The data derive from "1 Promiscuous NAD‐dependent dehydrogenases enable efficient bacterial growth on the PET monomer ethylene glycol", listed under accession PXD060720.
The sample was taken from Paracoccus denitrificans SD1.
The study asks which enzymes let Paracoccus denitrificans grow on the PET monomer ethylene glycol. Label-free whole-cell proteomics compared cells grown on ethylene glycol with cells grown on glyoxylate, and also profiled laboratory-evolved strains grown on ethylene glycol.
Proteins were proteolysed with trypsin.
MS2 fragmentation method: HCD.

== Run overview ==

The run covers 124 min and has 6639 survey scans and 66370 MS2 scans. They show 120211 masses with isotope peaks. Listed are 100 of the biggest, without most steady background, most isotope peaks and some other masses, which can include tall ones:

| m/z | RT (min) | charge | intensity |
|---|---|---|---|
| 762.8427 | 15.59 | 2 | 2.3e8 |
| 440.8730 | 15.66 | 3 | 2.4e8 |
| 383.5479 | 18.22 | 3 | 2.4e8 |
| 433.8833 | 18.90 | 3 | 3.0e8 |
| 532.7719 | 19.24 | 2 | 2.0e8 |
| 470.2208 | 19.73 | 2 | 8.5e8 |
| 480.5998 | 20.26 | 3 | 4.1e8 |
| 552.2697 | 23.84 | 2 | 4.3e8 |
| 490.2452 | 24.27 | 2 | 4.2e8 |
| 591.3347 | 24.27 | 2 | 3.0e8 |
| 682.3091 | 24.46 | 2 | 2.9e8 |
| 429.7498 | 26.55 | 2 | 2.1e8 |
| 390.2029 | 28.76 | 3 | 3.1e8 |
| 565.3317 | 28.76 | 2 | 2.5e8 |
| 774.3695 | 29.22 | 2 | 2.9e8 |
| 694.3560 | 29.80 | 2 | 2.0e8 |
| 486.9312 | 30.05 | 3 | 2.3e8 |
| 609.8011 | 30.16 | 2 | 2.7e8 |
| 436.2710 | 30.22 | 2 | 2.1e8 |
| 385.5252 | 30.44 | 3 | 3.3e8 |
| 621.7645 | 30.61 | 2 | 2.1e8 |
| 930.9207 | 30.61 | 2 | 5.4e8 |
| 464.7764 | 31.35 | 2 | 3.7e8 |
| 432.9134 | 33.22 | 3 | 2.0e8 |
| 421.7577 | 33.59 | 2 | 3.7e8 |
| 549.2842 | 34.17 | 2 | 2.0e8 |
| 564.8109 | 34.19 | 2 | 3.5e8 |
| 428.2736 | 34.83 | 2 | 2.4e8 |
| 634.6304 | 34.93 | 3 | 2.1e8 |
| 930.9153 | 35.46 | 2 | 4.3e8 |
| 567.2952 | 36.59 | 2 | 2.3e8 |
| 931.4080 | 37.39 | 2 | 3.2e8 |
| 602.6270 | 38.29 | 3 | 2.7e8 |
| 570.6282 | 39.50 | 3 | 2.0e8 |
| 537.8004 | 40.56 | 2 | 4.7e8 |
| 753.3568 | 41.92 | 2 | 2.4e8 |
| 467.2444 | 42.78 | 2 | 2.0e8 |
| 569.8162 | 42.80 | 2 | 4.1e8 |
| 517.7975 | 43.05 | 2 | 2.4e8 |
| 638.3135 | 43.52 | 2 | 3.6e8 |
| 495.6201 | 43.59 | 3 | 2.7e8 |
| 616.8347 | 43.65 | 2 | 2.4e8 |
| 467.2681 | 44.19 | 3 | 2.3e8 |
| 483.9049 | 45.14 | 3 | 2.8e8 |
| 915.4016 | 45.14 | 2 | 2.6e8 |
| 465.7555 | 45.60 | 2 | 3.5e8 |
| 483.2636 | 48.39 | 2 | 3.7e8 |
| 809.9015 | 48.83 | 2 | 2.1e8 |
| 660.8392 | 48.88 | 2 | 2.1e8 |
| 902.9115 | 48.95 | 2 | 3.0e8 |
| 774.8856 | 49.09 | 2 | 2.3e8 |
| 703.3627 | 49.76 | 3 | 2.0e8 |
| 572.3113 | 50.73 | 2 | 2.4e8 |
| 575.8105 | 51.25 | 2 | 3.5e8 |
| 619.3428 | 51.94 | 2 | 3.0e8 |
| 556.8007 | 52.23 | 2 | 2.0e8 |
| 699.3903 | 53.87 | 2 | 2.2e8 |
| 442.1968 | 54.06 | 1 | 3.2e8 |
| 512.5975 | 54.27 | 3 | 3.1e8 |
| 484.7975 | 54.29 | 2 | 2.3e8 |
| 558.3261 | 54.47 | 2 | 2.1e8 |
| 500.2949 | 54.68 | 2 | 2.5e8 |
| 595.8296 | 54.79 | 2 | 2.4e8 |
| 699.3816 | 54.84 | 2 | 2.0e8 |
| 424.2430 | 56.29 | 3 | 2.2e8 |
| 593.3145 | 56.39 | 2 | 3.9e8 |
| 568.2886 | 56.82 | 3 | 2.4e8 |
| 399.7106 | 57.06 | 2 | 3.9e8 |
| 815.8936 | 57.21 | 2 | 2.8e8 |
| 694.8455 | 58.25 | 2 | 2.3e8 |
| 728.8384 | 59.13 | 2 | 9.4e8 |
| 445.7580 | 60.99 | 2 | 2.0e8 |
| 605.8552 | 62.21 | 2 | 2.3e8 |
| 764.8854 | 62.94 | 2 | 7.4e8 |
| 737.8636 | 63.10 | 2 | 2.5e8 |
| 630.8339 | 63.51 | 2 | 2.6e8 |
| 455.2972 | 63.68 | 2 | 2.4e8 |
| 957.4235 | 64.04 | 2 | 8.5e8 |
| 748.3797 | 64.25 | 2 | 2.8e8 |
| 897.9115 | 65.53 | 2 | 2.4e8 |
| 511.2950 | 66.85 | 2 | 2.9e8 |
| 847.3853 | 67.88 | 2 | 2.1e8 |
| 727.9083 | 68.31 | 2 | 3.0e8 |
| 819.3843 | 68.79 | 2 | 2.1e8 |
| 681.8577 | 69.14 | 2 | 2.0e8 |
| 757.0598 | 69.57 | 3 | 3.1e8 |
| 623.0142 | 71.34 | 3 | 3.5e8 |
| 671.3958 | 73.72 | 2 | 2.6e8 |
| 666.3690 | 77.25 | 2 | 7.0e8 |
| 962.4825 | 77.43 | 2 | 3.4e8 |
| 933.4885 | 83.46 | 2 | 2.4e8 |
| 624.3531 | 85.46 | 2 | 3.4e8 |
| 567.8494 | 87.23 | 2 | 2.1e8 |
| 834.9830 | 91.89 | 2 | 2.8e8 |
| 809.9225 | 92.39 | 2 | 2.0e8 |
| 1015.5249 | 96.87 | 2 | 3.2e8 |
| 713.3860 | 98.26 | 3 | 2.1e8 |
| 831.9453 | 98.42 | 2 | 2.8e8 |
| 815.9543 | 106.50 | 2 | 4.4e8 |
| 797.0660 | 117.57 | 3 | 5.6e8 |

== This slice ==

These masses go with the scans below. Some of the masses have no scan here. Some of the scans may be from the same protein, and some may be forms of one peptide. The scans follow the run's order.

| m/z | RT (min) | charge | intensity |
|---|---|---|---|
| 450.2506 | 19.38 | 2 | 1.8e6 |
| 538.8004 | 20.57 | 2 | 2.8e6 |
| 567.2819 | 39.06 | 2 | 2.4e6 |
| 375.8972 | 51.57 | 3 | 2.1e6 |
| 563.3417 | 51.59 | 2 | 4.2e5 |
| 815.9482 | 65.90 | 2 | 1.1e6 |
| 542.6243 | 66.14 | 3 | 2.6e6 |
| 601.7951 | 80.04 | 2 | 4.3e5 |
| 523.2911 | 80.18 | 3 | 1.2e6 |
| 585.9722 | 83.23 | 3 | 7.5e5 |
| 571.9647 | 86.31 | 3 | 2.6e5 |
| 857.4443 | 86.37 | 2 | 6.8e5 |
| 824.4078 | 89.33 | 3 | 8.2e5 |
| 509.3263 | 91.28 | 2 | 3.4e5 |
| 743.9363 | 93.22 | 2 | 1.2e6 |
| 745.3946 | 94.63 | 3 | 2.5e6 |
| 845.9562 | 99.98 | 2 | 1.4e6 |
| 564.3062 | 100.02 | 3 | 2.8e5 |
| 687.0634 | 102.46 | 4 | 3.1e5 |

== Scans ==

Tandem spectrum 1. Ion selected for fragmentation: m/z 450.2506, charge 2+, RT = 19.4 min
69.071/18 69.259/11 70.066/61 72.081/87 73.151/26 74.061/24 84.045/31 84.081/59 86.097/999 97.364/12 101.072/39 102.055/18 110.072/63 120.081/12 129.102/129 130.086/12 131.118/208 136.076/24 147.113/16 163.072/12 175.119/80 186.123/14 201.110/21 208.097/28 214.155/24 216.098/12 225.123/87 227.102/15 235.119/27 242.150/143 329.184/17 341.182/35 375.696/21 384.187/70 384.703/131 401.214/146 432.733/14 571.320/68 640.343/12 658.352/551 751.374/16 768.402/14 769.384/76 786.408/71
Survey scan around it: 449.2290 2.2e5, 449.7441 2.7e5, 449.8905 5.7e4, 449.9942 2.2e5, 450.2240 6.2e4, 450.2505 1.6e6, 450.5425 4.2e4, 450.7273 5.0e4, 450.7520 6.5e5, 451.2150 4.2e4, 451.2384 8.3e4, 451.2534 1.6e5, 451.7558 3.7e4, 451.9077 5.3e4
Labelled peaks:
  86.097 imm(L/I)
  658.352 y6
  401.214 y3
  242.150 b2
  384.703 y7-H2O++
  225.123 b2-NH3
  175.119 y1
  769.384 y7-NH3
  786.408 y7
  384.187 y3-NH3
  571.320 y5
  70.066 imm(P)
  101.072 imm(Q)
  84.045 imm(E-H2O)
  214.155 a2
  102.055 imm(E)
  329.184 b3
  227.102 int PE
  768.402 y7-H2O
  640.343 y6-H2O
  216.098 int QS
What it could be:
1) IQSGLPER 99%
From: Transcriptional regulator, XRE family (Pden_0477, A1AZ95)

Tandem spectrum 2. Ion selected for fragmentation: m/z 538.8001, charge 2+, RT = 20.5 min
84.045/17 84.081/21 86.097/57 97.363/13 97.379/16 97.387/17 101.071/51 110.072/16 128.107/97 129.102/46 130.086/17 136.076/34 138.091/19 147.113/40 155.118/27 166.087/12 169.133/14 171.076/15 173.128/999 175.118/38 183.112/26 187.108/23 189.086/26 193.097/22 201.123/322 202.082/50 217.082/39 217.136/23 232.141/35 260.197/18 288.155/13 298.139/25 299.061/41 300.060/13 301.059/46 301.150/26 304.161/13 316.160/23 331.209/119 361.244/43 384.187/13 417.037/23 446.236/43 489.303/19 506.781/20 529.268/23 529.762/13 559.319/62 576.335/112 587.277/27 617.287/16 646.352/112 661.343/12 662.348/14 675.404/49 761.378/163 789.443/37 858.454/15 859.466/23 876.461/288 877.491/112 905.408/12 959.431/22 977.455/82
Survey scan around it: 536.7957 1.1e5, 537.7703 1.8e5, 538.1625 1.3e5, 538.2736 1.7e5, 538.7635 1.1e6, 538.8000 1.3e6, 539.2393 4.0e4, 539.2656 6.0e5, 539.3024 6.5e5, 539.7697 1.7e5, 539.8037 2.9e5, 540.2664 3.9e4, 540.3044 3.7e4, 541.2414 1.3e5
Labelled peaks:
  173.128 a2
  201.123 b2
  576.335 y5
  86.097 imm(L/I)
  101.071 imm(Q)
  202.082 int SN
  675.404 y6
  129.102 y1-H2O
  361.244 y3
  147.113 y1
  789.443 y7
  301.150 int VSN
  183.112 b2-H2O
  187.108 int VS
  84.081 imm(K-NH3)
  489.303 y4
  260.197 y2
  84.045 imm(Q-NH3)
  130.086 y1-NH3
  384.187 b4-H2O
  288.155 b3
What it could be:
1) TVSNVSQTLK 99%
From: Two component transcriptional regulator, LuxR family (Pden_1784, A1B2Y7)
Probable second peptide in the scan: VTDDSIDVGR (2+, m/z 538.76): y1 175.118, y2 232.141, y3 331.209, y4 446.236, y5 559.319, y6 646.352, y7 761.378, y9 977.455

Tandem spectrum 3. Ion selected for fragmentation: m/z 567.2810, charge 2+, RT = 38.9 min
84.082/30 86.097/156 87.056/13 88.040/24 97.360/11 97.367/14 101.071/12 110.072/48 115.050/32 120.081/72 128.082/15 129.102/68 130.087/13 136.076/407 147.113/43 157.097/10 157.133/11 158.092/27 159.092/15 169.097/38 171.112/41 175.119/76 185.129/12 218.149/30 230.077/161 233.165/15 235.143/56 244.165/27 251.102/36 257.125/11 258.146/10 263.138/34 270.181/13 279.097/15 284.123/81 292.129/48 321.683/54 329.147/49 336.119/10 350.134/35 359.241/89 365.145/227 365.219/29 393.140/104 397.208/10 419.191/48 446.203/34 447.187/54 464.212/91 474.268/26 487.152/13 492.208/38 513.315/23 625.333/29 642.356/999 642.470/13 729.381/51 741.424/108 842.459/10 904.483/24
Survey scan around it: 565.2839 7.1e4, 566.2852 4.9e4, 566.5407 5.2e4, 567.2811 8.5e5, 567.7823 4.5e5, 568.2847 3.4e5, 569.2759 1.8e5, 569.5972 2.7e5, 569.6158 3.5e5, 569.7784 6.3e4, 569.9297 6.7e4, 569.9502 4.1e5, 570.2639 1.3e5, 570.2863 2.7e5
Labelled peaks:
  642.356 y6
  136.076 imm(Y)
  365.145 a4
  230.077 b3
  86.097 imm(L/I)
  741.424 y7
  393.140 b4
  464.212 a5
  359.241 y3
  284.123 int PAD
  175.119 y1
  235.143 int YV-CO
  321.683 y6++
  492.208 b5
  169.097 int PA
  251.102 int DY-CO
  263.138 int YV
  115.050 b2
  625.333 y6-NH3
  158.092 y1-NH3
  474.268 y4
  88.040 imm(D)
  904.483 y8
  279.097 int DY
  87.056 a2
  185.129 int LA
  157.133 int LA-CO
  397.208 int PADL
  336.119 int GDY
What it could be:
1) GGDYVPADLAR 99%
From: Two component transcriptional regulator, LuxR family (Pden_1784, A1B2Y7)

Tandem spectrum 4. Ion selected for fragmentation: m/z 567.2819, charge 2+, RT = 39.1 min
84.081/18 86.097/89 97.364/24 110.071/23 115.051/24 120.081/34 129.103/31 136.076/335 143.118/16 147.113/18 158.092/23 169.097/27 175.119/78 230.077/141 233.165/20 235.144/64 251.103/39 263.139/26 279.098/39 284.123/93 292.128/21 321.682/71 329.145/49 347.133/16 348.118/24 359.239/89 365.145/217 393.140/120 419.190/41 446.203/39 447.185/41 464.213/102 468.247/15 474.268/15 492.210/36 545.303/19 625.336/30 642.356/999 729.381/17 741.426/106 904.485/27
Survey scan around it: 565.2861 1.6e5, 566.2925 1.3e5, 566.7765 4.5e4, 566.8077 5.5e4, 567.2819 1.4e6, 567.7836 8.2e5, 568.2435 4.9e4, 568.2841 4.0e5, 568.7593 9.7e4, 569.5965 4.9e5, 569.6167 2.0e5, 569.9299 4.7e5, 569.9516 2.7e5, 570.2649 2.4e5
The same precursor as scan 3 and at about the same time. Shared peaks include scan 3's b5, y1, y3, y4, y6, y6++, y7 and y8.
Labelled peaks:
  642.356 y6
  136.076 imm(Y)
  365.145 a4
  230.077 b3
  393.140 b4
  741.426 y7
  464.213 a5
  284.123 int PAD
  86.097 imm(L/I)
  359.239 y3
  175.119 y1
  321.682 y6++
  235.144 int YV-CO
  279.098 int DY
  251.103 int DY-CO
  492.210 b5
  625.336 y6-NH3
  169.097 int PA
  904.485 y8
  263.139 int YV
  115.051 b2
  158.092 y1-NH3
  545.303 y5
  474.268 y4
  468.247 int PADLA
What it could be:
1) GGDYVPADLAR 99%
From: Two component transcriptional regulator, LuxR family (Pden_1784, A1B2Y7)

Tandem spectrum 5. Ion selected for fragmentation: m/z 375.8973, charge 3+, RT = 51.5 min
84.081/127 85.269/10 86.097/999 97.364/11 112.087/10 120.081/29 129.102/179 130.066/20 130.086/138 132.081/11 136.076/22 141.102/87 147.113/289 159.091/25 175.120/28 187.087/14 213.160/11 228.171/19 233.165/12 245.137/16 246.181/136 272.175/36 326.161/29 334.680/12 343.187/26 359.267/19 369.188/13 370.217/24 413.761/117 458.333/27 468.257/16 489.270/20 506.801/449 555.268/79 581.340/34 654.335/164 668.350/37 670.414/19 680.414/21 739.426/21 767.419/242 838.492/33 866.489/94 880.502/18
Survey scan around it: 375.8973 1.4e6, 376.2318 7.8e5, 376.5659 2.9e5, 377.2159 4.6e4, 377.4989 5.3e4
Labelled peaks:
  86.097 imm(L/I)
  506.801 y8++
  147.113 y1
  767.419 b6
  129.102 y1-H2O
  130.086 y1-NH3
  246.181 y2
  84.081 imm(K-NH3)
  413.761 y7++
  555.268 int WRPD
  668.350 b5
  272.175 a2
  458.333 y4
  343.187 int WR
  159.091 imm(W)
  370.217 precursor-NH3+++
  739.426 a6
  670.414 y6
  359.267 y3
  228.171 y2-H2O
  880.502 b7
  468.257 int RPDV
  369.188 int RPD
  334.680 b5++
  213.160 int VI
  112.087 imm(R-NH3)
What it could be:
1) LWRPDVIVK 99%
From: DNA recombination protein RmuC homolog (Pden_4070, A1B9E2)

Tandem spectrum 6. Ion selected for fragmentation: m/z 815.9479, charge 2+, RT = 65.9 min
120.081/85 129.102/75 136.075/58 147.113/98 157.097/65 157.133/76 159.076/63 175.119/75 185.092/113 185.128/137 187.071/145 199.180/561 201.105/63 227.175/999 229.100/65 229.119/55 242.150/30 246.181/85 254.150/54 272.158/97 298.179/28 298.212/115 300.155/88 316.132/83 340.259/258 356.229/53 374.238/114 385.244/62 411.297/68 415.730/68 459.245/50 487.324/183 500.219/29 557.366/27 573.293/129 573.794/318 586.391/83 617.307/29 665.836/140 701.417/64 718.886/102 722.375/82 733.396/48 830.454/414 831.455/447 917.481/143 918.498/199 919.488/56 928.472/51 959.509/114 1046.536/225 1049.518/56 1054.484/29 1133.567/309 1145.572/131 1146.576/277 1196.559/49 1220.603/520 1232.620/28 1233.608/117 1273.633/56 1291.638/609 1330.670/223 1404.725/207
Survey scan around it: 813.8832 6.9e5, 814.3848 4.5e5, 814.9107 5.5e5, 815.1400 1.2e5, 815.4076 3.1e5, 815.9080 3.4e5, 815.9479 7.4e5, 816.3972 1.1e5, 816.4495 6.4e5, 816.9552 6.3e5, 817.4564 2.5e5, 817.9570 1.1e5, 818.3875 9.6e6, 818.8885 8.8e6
Labelled peaks:
  227.175 b2
  1291.638 y12
  199.180 a2
  1220.603 y11
  830.454 y7
  1133.567 y10
  340.259 b3
  1046.536 y9
  1404.725 y13
  487.324 y4
  185.128 int IA
  298.212 int LIA
  959.509 y8
  374.238 y3
  147.113 y1
  272.158 int IAS
  246.181 y2
  586.391 y5
  157.133 int IA-CO
  129.102 y1-H2O
  415.730 y7++
  411.297 b4
  701.417 y6
  159.076 int AS
  385.244 int LIAS
  1273.633 y12-H2O
  254.150 int IAS-H2O
  356.229 y3-H2O
  242.150 int LQ
What it could be:
1) LLIASSSEEDVLQVK 99%
From: Transcriptional regulator, XRE family (Pden_0477, A1AZ95)

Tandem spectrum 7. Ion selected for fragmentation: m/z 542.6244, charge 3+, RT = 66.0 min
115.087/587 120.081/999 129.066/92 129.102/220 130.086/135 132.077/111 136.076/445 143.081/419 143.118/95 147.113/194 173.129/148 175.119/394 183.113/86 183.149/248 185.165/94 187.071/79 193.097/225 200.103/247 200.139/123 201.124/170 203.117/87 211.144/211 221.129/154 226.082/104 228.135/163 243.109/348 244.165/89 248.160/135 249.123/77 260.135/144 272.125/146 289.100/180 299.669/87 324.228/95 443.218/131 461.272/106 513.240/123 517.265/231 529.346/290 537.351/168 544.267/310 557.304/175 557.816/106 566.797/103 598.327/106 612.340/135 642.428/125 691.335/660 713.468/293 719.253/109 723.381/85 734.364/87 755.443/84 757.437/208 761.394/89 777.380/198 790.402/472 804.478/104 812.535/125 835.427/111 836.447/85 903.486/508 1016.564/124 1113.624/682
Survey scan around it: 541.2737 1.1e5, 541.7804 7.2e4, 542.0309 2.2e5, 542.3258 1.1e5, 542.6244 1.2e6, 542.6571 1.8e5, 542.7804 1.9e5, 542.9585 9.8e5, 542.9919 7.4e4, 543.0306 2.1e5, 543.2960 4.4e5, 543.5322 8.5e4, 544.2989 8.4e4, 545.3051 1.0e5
Labelled peaks:
  120.081 imm(F)
  1113.624 y9
  691.335 y5
  115.087 a2
  903.486 y7
  790.402 y6
  143.081 b2
  175.119 y1
  243.109 int NQ
  544.267 y4
  183.149 int PI-CO
  200.103 b3
  211.144 int PI
  221.129 int FT-CO
  612.340 y10-H2O++
  443.218 y3
  1016.564 y8
  513.240 b6
  324.228 int PIL
  129.066 int AG
  723.381 b8
  249.123 int FT
What it could be:
1) AAGANQPILVFTMHR 99%
From: Two component transcriptional regulator, LuxR family (Pden_1784, A1B2Y7)

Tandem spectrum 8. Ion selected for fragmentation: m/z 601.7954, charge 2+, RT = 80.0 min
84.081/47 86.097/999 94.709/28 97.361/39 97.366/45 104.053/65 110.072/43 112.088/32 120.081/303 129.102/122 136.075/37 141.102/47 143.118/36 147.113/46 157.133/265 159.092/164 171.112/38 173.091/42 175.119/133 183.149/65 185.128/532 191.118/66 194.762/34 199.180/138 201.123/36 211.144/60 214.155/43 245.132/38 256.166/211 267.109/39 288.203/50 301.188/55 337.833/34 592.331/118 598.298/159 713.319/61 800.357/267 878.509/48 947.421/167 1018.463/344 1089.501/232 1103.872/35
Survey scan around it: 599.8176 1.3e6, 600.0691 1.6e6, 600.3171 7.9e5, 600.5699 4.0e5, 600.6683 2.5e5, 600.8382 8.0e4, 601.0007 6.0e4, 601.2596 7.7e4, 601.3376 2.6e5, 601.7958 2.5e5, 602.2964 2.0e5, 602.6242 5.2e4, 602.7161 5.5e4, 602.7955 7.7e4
Labelled peaks:
  86.097 imm(L/I)
  185.128 b2
  1018.463 y8
  120.081 imm(F)
  800.357 y6
  157.133 a2
  1089.501 y9
  256.166 b3
  947.421 y7
  598.298 y4
  175.119 y1
  713.319 y5
  112.088 imm(R-NH3)
What it could be:
1) IAAFSDFFER 99%
From: Transcriptional regulator, LysR family (Pden_3500, A1B7S6)

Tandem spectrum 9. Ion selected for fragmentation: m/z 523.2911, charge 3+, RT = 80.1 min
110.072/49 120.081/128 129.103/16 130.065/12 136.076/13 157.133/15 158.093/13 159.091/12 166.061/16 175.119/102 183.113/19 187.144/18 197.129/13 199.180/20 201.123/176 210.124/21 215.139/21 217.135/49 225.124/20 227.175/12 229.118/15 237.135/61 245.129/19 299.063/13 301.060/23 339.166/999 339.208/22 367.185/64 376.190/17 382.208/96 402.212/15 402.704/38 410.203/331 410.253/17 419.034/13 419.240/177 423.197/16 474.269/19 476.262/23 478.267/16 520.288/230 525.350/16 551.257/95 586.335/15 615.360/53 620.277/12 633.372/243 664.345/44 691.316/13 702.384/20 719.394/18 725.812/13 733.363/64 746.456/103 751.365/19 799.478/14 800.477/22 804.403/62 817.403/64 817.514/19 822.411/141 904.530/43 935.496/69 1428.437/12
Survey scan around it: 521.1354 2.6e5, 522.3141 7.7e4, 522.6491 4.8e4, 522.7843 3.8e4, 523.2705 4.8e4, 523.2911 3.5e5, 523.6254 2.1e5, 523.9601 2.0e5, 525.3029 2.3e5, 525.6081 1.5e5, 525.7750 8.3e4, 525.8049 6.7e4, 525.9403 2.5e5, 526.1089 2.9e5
Labelled peaks:
  633.372 y5
  520.288 y4
  419.240 y3
  201.123 int LS
  822.411 b8
  120.081 imm(F)
  746.456 y6
  175.119 y1
  551.257 b5
  935.496 b9
  367.185 b7-H2O++
  733.363 b7-H2O
  804.403 b8-H2O
  237.135 b2
  615.360 y5-H2O
  217.135 int PF-CO
  110.072 imm(H)
  664.345 b6
  904.530 y8
  402.704 b8-H2O++
  210.124 y3++
  215.139 int LT
  199.180 int LL-CO
  183.113 int LS-H2O
  245.129 int PF
  187.144 int LT-CO
  376.190 b7++
  423.197 b4
  402.212 y3-NH3
  799.478 y7-H2O
  197.129 int LT-H2O
  158.093 y1-NH3
  227.175 int LL
What it could be:
1) VHGEQLSALLTPFR 99%
From: DNA recombination protein RmuC homolog (Pden_4070, A1B9E2)

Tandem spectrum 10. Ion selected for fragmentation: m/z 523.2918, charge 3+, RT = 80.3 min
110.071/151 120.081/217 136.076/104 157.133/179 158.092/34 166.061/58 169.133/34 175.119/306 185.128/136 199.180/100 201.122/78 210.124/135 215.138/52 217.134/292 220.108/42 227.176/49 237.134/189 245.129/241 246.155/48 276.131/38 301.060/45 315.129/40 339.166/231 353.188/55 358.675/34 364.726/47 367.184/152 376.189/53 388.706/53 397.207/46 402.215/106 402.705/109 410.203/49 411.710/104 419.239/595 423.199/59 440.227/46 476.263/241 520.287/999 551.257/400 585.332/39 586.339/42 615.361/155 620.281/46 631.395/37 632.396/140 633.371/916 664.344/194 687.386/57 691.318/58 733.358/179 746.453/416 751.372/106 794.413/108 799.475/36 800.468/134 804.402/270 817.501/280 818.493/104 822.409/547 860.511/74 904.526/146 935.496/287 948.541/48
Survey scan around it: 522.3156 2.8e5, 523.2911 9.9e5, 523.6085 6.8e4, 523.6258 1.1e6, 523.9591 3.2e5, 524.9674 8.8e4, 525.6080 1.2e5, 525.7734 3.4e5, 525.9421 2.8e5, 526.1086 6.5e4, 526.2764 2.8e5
Same precursor as scan 9 and at about the same time. The peaks in common include scan 9's b9, y1, y3, y3++, y4, y5, y6 and y8.
Labelled peaks:
  520.287 y4
  633.371 y5
  419.239 y3
  822.409 b8
  746.453 y6
  551.257 b5
  175.119 y1
  217.134 int PF-CO
  935.496 b9
  817.501 y7
  804.402 b8-H2O
  245.129 int PF
  120.081 imm(F)
  664.344 b6
  237.134 b2
  157.133 int AL-CO
  733.358 b7-H2O
  615.361 y5-H2O
  367.184 b7-H2O++
  110.071 imm(H)
  904.526 y8
  185.128 int AL
  210.124 y3++
  800.468 y7-NH3
  402.705 b8-H2O++
  794.413 a8
  402.215 y3-NH3
  751.372 b7
  411.710 b8++
  199.180 int LL-CO
  201.122 int LS
  423.199 b4
  376.189 b7++
  215.138 int LT
  227.176 int LL
  364.726 y6-H2O++
  315.129 int GEQ
  276.131 b5++
  799.475 y7-H2O
  158.092 y1-NH3
What it could be:
1) VHGEQLSALLTPFR 99%
From: DNA recombination protein RmuC homolog (Pden_4070, A1B9E2)

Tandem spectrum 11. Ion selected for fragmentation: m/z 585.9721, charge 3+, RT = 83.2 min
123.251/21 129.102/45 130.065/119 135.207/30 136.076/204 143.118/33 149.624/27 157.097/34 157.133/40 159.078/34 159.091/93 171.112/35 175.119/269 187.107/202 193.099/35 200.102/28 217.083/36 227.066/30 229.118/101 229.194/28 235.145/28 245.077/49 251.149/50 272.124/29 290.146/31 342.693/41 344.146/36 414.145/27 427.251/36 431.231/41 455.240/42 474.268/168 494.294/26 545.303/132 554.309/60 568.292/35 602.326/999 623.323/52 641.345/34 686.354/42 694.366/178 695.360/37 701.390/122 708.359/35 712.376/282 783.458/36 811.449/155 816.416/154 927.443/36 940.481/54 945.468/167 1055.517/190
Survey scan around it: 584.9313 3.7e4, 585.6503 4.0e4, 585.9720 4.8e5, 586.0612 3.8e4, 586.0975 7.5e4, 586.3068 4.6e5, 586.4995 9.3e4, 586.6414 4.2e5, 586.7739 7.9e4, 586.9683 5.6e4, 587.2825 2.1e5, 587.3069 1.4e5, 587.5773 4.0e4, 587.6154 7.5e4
Labelled peaks:
  602.326 y6
  712.376 b7
  175.119 y1
  187.107 int VS
  1055.517 b10
  694.366 b7-H2O
  474.268 y4
  945.468 y9
  811.449 b8
  816.416 y8
  545.303 y5
  701.390 y7
  229.118 int VE
  554.309 b5
  940.481 b9
  623.323 b6-H2O
  251.149 b2
  245.077 int ED
  129.102 int VG-CO
  455.240 b4
  342.693 y7-NH3++
  927.443 y9-H2O
  344.146 int VED
  217.083 int ED-CO
  171.112 int AV
  641.345 b6
  159.078 int SA
  157.097 int VG
  143.118 int AV-CO
  290.146 y2
  227.066 int ED-H2O
  272.124 int DVG
  200.102 int GAA
What it could be:
1) LHGFVSAVEDVGAALDR 99%
From: DNA recombination protein RmuC homolog (Pden_4070, A1B9E2)

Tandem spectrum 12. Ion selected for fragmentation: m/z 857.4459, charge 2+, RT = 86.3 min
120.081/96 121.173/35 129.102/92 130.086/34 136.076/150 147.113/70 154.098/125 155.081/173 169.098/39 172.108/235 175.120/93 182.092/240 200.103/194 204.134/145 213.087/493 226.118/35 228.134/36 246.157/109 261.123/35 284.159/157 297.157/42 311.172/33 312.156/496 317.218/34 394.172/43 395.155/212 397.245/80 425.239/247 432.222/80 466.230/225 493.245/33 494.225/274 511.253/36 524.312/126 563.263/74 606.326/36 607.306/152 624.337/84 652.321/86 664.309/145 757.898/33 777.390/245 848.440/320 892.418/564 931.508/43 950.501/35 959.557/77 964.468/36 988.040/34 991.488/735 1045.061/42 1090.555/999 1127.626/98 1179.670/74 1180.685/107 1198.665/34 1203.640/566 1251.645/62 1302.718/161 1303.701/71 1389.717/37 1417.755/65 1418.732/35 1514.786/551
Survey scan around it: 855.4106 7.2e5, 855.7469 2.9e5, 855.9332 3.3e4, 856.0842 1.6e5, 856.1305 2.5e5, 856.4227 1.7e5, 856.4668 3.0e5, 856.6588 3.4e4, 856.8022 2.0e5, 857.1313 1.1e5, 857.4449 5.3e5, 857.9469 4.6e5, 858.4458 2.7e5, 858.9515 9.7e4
Labelled peaks:
  1090.555 y10
  991.488 y9
  1203.640 y11
  892.418 y8
  1514.786 y14
  312.156 int PDV
  213.087 int PD
  848.440 precursor-H2O++
  494.225 b5-NH3
  425.239 int PDVI
  777.390 y7
  182.092 b2-H2O
  172.108 a2
  395.155 b4-NH3
  200.103 b2
  1302.718 y12
  607.306 b6-NH3
  664.309 y6
  524.312 int PDVIV
  246.157 y2
  175.120 y1
  624.337 b6
  432.222 y4
  563.263 y5
  1417.755 y13
  394.172 b4-H2O
  297.157 b3
  169.098 int AP
  511.253 b5
  606.326 b6-H2O
  757.898 y14++
  493.245 b5-H2O
What it could be:
1) QAPDVIVVDLTMGEAR 99%
From: Two component transcriptional regulator, LuxR family (Pden_1784, A1B2Y7)

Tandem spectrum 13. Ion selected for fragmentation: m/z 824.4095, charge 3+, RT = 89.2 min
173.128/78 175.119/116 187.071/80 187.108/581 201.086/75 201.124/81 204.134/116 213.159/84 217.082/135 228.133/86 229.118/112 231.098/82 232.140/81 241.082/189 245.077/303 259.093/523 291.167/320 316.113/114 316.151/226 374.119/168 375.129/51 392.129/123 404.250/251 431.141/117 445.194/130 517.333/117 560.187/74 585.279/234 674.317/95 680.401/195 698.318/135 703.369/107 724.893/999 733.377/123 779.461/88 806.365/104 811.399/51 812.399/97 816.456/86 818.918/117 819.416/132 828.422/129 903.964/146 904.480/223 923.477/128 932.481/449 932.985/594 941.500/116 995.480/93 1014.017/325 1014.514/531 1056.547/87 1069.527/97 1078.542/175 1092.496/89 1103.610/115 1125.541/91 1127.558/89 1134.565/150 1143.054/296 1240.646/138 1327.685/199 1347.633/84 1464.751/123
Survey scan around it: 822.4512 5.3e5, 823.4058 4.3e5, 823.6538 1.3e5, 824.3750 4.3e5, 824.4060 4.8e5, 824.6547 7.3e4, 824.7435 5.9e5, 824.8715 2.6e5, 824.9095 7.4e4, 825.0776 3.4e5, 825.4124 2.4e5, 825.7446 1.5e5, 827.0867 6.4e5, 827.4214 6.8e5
Labelled peaks:
  932.985 y18++ M+1
  187.108 b2
  1014.514 y19++ M+1
  932.481 y18++
  1014.017 y19++
  291.167 y3
  1143.054 y21++
  404.250 y4
  316.151 b3
  1327.685 y12
  680.401 y6
  1078.542 y20++
  903.964 y17++
  1240.646 y11
  819.416 y15++ M+1
  445.194 b4
  923.477 y18-H2O++
  1464.751 y13
  818.918 y15++
  517.333 y5
  204.134 y2
  1069.527 y20-H2O++
  1125.541 b21-H2O++
  779.461 y7
  228.133 int GGL
What it could be:
1) SVEEYGGLTAHSGQEFVYLLSGK 99%
From: Transcriptional regulator, XRE family (Pden_0477, A1AZ95)

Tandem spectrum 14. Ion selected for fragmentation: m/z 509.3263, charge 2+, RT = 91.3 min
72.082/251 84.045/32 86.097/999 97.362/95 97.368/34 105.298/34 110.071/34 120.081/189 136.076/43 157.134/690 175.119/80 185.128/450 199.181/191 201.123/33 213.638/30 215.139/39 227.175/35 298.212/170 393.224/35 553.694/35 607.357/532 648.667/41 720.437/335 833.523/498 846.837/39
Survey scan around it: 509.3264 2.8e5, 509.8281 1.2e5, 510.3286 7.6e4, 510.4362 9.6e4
Labelled peaks:
  86.097 imm(L/I)
  157.134 a2
  607.357 y5
  833.523 y7
  185.128 b2
  720.437 y6
  199.181 int IL-CO
  120.081 imm(F)
  298.212 b3
  175.119 y1
  215.139 int IT
  227.175 int IL
  393.224 y3
What it could be:
1) AILITLFAR 99%
From: Transcriptional regulator, XRE family (Pden_0477, A1AZ95)

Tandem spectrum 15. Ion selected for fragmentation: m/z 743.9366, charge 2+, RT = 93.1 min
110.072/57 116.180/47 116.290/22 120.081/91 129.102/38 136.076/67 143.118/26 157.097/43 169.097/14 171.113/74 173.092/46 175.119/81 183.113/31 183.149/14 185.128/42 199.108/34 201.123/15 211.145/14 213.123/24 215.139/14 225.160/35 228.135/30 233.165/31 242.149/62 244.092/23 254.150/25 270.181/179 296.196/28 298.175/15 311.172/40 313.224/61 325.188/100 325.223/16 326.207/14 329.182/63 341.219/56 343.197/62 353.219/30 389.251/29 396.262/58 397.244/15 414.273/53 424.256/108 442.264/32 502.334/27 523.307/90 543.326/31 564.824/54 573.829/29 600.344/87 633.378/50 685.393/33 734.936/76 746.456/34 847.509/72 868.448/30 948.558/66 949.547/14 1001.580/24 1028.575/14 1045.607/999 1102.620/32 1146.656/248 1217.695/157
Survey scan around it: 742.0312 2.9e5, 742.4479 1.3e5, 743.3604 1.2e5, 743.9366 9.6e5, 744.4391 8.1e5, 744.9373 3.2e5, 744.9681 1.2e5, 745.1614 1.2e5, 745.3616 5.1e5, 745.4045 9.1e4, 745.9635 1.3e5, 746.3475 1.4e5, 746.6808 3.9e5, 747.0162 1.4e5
Labelled peaks:
  1045.607 y9
  1146.656 y10
  270.181 b3
  1217.695 y11
  424.256 y7++
  523.307 y9++
  600.344 y11-H2O++
  175.119 y1
  734.936 precursor-H2O++
  171.113 int GL
  847.509 y7
  948.558 y8
  343.197 int GLAT
  242.149 int GLA
  313.224 a4
  341.219 b4
  564.824 y10-H2O++
  414.273 a5
  633.378 y5
  173.092 int AT
  157.097 b2
  185.128 int LA
  129.102 a2
  746.456 y6
  199.108 int TP
  685.393 y13-H2O++
  442.264 b5
  573.829 y10++
  389.251 y3
  502.334 y4
  143.118 int GL-CO
  1028.575 y9-NH3
  215.139 int TL
What it could be:
1) VGLATPTTLMLTLR 99%
From: DNA recombination protein RmuC homolog (Pden_4070, A1B9E2)

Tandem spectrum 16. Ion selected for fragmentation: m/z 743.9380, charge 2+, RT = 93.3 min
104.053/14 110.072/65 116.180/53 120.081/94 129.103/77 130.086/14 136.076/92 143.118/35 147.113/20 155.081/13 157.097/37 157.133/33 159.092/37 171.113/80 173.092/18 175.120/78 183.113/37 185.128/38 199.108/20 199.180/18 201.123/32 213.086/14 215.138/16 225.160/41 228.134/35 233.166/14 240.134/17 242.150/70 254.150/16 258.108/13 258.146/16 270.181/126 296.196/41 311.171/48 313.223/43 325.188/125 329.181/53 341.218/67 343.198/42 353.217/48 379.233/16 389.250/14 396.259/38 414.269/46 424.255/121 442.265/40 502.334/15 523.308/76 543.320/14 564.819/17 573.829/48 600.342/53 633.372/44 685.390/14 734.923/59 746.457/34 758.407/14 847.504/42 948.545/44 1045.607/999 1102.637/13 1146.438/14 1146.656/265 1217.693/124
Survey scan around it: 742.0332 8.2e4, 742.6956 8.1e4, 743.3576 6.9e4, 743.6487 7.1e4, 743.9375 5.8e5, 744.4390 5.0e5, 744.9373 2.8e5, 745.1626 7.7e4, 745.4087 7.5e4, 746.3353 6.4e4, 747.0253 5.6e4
The same precursor as scan 15 and at about the same time. Shared peaks include scan 15's y7, y7++, y8, y9, y9++, y10, y10++ and y11.
Labelled peaks:
  1045.607 y9
  1146.656 y10
  270.181 b3
  1217.693 y11
  424.255 y7++
  171.113 int GL
  175.120 y1
  129.103 a2
  523.308 y9++
  242.150 int GLA
  341.218 b4
  734.923 precursor-H2O++
  600.342 y11-H2O++
  573.829 y10++
  414.269 a5
  948.545 y8
  633.372 y5
  313.223 a4
  343.198 int GLAT
  847.504 y7
  442.265 b5
  185.128 int LA
  157.097 b2
  143.118 int GL-CO
  746.457 y6
  157.133 int LA-CO
  199.108 int TP
  173.092 int AT
  564.819 y10-H2O++
  215.138 int TL
  502.334 y4
  104.053 imm(M)
  389.250 y3
  685.390 y13-H2O++
  155.081 int AT-H2O
What it could be:
1) VGLATPTTLMLTLR 99%
From: DNA recombination protein RmuC homolog (Pden_4070, A1B9E2)

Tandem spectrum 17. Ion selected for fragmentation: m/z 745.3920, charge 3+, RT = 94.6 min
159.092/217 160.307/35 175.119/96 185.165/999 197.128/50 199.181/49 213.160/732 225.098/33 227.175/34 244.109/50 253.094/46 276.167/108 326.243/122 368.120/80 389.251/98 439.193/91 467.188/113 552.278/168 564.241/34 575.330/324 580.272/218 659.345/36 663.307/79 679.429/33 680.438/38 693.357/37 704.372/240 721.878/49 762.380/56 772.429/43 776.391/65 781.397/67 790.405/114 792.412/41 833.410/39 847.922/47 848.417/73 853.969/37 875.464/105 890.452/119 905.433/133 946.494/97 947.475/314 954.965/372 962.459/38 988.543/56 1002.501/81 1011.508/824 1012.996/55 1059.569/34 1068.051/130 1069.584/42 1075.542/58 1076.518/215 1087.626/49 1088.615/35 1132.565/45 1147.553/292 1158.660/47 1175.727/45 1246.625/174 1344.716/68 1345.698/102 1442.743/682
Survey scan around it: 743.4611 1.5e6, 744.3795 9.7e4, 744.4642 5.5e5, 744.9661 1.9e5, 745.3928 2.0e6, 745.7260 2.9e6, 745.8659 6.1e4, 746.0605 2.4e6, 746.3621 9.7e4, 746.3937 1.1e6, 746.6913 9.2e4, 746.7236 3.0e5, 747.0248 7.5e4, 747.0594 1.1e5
Labelled peaks:
  185.165 a2
  1011.508 y17++
  213.160 b2
  1442.743 y12
  954.965 y16++
  575.330 y4
  947.475 y7
  1147.553 y9
  704.372 y5
  159.092 imm(W)
  1076.518 y8
  1246.625 y10
  905.433 y15++
  1068.051 y18++
  326.243 b3
  890.452 y6
  790.405 y13++
  467.188 int VDDH
  276.167 y2
  1345.698 y11
  389.251 y3
  175.119 y1
  1002.501 y17-H2O++
  368.120 int DDH
  848.417 y14++ M+1
  1344.716 b13
  781.397 y13-H2O++
  988.543 b9
  244.109 int GW
  197.128 int PV
  721.878 y12++
  199.181 int LI-CO
  847.922 y14++
  1158.660 b11
  253.094 int DH
  227.175 int LI
  225.098 int DH-CO
What it could be:
1) VLIVDDHPVVAEGWEWITR 99%
From: Two component transcriptional regulator, LuxR family (Pden_1784, A1B2Y7)

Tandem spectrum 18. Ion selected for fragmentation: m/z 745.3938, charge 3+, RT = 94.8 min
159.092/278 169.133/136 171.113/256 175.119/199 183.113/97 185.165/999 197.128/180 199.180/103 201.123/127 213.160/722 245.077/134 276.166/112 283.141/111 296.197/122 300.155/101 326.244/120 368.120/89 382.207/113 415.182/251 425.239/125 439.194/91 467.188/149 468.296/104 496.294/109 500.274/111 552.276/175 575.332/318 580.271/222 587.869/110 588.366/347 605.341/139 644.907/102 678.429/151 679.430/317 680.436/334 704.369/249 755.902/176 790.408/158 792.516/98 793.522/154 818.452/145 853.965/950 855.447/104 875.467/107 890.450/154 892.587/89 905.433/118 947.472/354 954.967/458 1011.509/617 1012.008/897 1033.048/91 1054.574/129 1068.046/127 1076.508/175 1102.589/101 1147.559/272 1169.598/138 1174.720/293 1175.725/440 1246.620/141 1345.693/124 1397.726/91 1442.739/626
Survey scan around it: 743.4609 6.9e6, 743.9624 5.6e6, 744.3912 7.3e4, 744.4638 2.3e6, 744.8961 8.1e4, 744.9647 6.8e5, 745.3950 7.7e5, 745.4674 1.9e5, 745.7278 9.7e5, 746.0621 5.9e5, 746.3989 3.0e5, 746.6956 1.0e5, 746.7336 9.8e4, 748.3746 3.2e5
The same precursor as scan 17 and at about the same time. The peaks in common include scan 17's y10, y11, y12, y13++, y15++, y16++, y17++ and y18++.
Labelled peaks:
  185.165 a2
  1012.008 y17++ M+1
  213.160 b2
  1442.739 y12
  1011.509 y17++
  954.967 y16++
  947.472 y7
  575.332 y4
  159.092 imm(W)
  1147.559 y9
  171.113 int VA
  704.369 y5
  175.119 y1
  197.128 int PV
  1076.508 y8
  790.408 y13++
  890.450 y6
  467.188 int VDDH
  1246.620 y10
  169.133 int PV-CO
  1068.046 y18++
  1345.693 y11
  296.197 int PVV
  326.244 b3
  905.433 y15++
  276.166 y2
  300.155 int VAE
  368.120 int DDH
What it could be:
1) VLIVDDHPVVAEGWEWITR 99%
From: Two component transcriptional regulator, LuxR family (Pden_1784, A1B2Y7)

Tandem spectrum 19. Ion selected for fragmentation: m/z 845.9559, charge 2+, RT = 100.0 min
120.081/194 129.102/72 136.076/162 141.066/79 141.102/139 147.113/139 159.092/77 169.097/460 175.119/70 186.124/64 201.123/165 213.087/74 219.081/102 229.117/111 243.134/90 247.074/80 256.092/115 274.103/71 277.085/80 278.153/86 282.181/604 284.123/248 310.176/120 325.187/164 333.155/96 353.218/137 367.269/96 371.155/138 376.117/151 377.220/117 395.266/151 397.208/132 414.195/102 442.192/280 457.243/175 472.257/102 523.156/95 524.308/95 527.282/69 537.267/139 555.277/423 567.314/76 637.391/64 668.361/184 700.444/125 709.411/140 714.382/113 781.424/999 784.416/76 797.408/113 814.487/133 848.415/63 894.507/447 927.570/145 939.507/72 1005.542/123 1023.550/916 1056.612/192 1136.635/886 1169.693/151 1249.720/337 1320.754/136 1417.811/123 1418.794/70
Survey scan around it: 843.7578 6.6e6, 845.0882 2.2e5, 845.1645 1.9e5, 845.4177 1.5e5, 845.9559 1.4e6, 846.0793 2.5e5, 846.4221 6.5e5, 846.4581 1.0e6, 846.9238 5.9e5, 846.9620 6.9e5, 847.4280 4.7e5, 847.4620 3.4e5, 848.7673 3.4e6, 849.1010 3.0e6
Labelled peaks:
  781.424 y6
  1023.550 y8
  1136.635 y9
  282.181 int PAL
  169.097 int PA
  894.507 y7
  555.277 b6
  1249.720 y10
  442.192 b5
  284.123 int DPA
  120.081 imm(F)
  668.361 b7
  457.243 y3
  325.187 int LPN
  136.076 imm(Y)
  395.266 int PALI
  709.411 y12++
  147.113 y1
  141.102 int PA-CO
  537.267 b6-H2O
  371.155 b4
  1320.754 y11
  397.208 int DPAL
  1005.542 y8-H2O
  1417.811 y12
  310.176 y2
  256.092 b3-H2O
  797.408 b8
  472.257 int PNLF
  414.195 a5
  524.308 int PALIE
  243.134 int IE
  141.066 b2-H2O
  213.087 int DP
  129.102 y1-H2O
  274.103 b3
  527.282 a6
  637.391 int PALIEL
What it could be:
1) ASDPALIELPNLFYK 99%
From: Transcriptional regulator, XRE family (Pden_0477, A1AZ95)
Probable second peptide in the scan: DMEM[+15.9949]LEINPLIVMK (2+, m/z 846.42): b2 247.074, y2 278.153, b3 376.117, y3 377.220, b4 523.156, y6 700.444, y7 814.487, y8 927.570, y9 1056.612, y10 1169.693

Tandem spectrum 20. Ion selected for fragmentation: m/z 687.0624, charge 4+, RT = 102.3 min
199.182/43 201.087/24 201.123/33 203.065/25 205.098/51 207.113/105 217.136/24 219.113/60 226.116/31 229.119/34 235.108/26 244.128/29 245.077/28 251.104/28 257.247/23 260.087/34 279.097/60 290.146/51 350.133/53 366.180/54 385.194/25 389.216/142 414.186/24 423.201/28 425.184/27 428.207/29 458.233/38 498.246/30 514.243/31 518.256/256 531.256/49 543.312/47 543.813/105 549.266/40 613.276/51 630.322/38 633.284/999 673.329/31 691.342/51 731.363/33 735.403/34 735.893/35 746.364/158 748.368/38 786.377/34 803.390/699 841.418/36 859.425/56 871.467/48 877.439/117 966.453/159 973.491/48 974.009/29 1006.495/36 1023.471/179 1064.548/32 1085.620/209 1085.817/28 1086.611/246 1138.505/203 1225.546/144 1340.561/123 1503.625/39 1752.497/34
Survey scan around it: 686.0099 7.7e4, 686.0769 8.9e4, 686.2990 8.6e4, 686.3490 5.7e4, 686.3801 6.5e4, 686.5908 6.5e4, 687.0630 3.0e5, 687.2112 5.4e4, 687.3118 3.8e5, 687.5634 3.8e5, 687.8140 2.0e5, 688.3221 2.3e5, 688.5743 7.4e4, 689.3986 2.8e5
Labelled peaks: no ion series assigned
What it could be: unidentified

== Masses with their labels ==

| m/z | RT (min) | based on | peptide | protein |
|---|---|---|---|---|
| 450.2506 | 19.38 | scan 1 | IQSGLPER | Transcriptional regulator, XRE family (A1AZ95) |
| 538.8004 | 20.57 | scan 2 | TVSNVSQTLK | Two component transcriptional regulator, LuxR family (A1B2Y7) |
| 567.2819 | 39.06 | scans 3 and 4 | GGDYVPADLAR | Two component transcriptional regulator, LuxR family (A1B2Y7) |
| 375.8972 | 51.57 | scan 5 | LWRPDVIVK | DNA recombination protein RmuC homolog (A1B9E2) |
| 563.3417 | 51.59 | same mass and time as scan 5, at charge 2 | LWRPDVIVK | DNA recombination protein RmuC homolog (A1B9E2) |
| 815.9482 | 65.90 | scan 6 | LLIASSSEEDVLQVK | Transcriptional regulator, XRE family (A1AZ95) |
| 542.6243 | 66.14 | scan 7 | AAGANQPILVFTMHR | Two component transcriptional regulator, LuxR family (A1B2Y7) |
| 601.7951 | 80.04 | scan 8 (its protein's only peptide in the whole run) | IAAFSDFFER | Transcriptional regulator, LysR family (A1B7S6) (rests on one peptide) |
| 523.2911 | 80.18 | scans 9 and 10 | VHGEQLSALLTPFR | DNA recombination protein RmuC homolog (A1B9E2) |
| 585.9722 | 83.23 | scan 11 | LHGFVSAVEDVGAALDR | DNA recombination protein RmuC homolog (A1B9E2) |
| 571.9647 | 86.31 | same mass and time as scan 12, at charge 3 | QAPDVIVVDLTMGEAR | Two component transcriptional regulator, LuxR family (A1B2Y7) |
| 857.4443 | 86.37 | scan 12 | QAPDVIVVDLTMGEAR | Two component transcriptional regulator, LuxR family (A1B2Y7) |
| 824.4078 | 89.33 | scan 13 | SVEEYGGLTAHSGQEFVYLLSGK | Transcriptional regulator, XRE family (A1AZ95) |
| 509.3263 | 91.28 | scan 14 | AILITLFAR | Transcriptional regulator, XRE family (A1AZ95) |
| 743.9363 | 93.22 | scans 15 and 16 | VGLATPTTLMLTLR | DNA recombination protein RmuC homolog (A1B9E2) |
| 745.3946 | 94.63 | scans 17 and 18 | VLIVDDHPVVAEGWEWITR | Two component transcriptional regulator, LuxR family (A1B2Y7) |
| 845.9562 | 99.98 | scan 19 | ASDPALIELPNLFYK | Transcriptional regulator, XRE family (A1AZ95) |
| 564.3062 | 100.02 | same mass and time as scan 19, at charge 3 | ASDPALIELPNLFYK | Transcriptional regulator, XRE family (A1AZ95) |
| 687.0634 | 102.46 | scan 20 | no label | - |

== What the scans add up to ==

- Scans 1, 6, 13, 14 and 19: 5 peptides of Transcriptional regulator, XRE family (Pden_0477, A1AZ95). These scans cover residues 10-17, 90-104, 117-148 and 187-201 of its 204 residues.
- Scans 2, 3, 4, 7, 12, 17 and 18: 5 peptides of Two component transcriptional regulator, LuxR family (Pden_1784, A1B2Y7). These scans cover residues 14-32, 55-70, 82-96, 132-142 and 189-198 of its 224 residues.
- Scans 5, 9, 10, 11, 15 and 16: 4 peptides of DNA recombination protein RmuC homolog (Pden_4070, A1B9E2). These scans cover residues 185-198, 290-298, 391-404 and 433-449 of its 504 residues.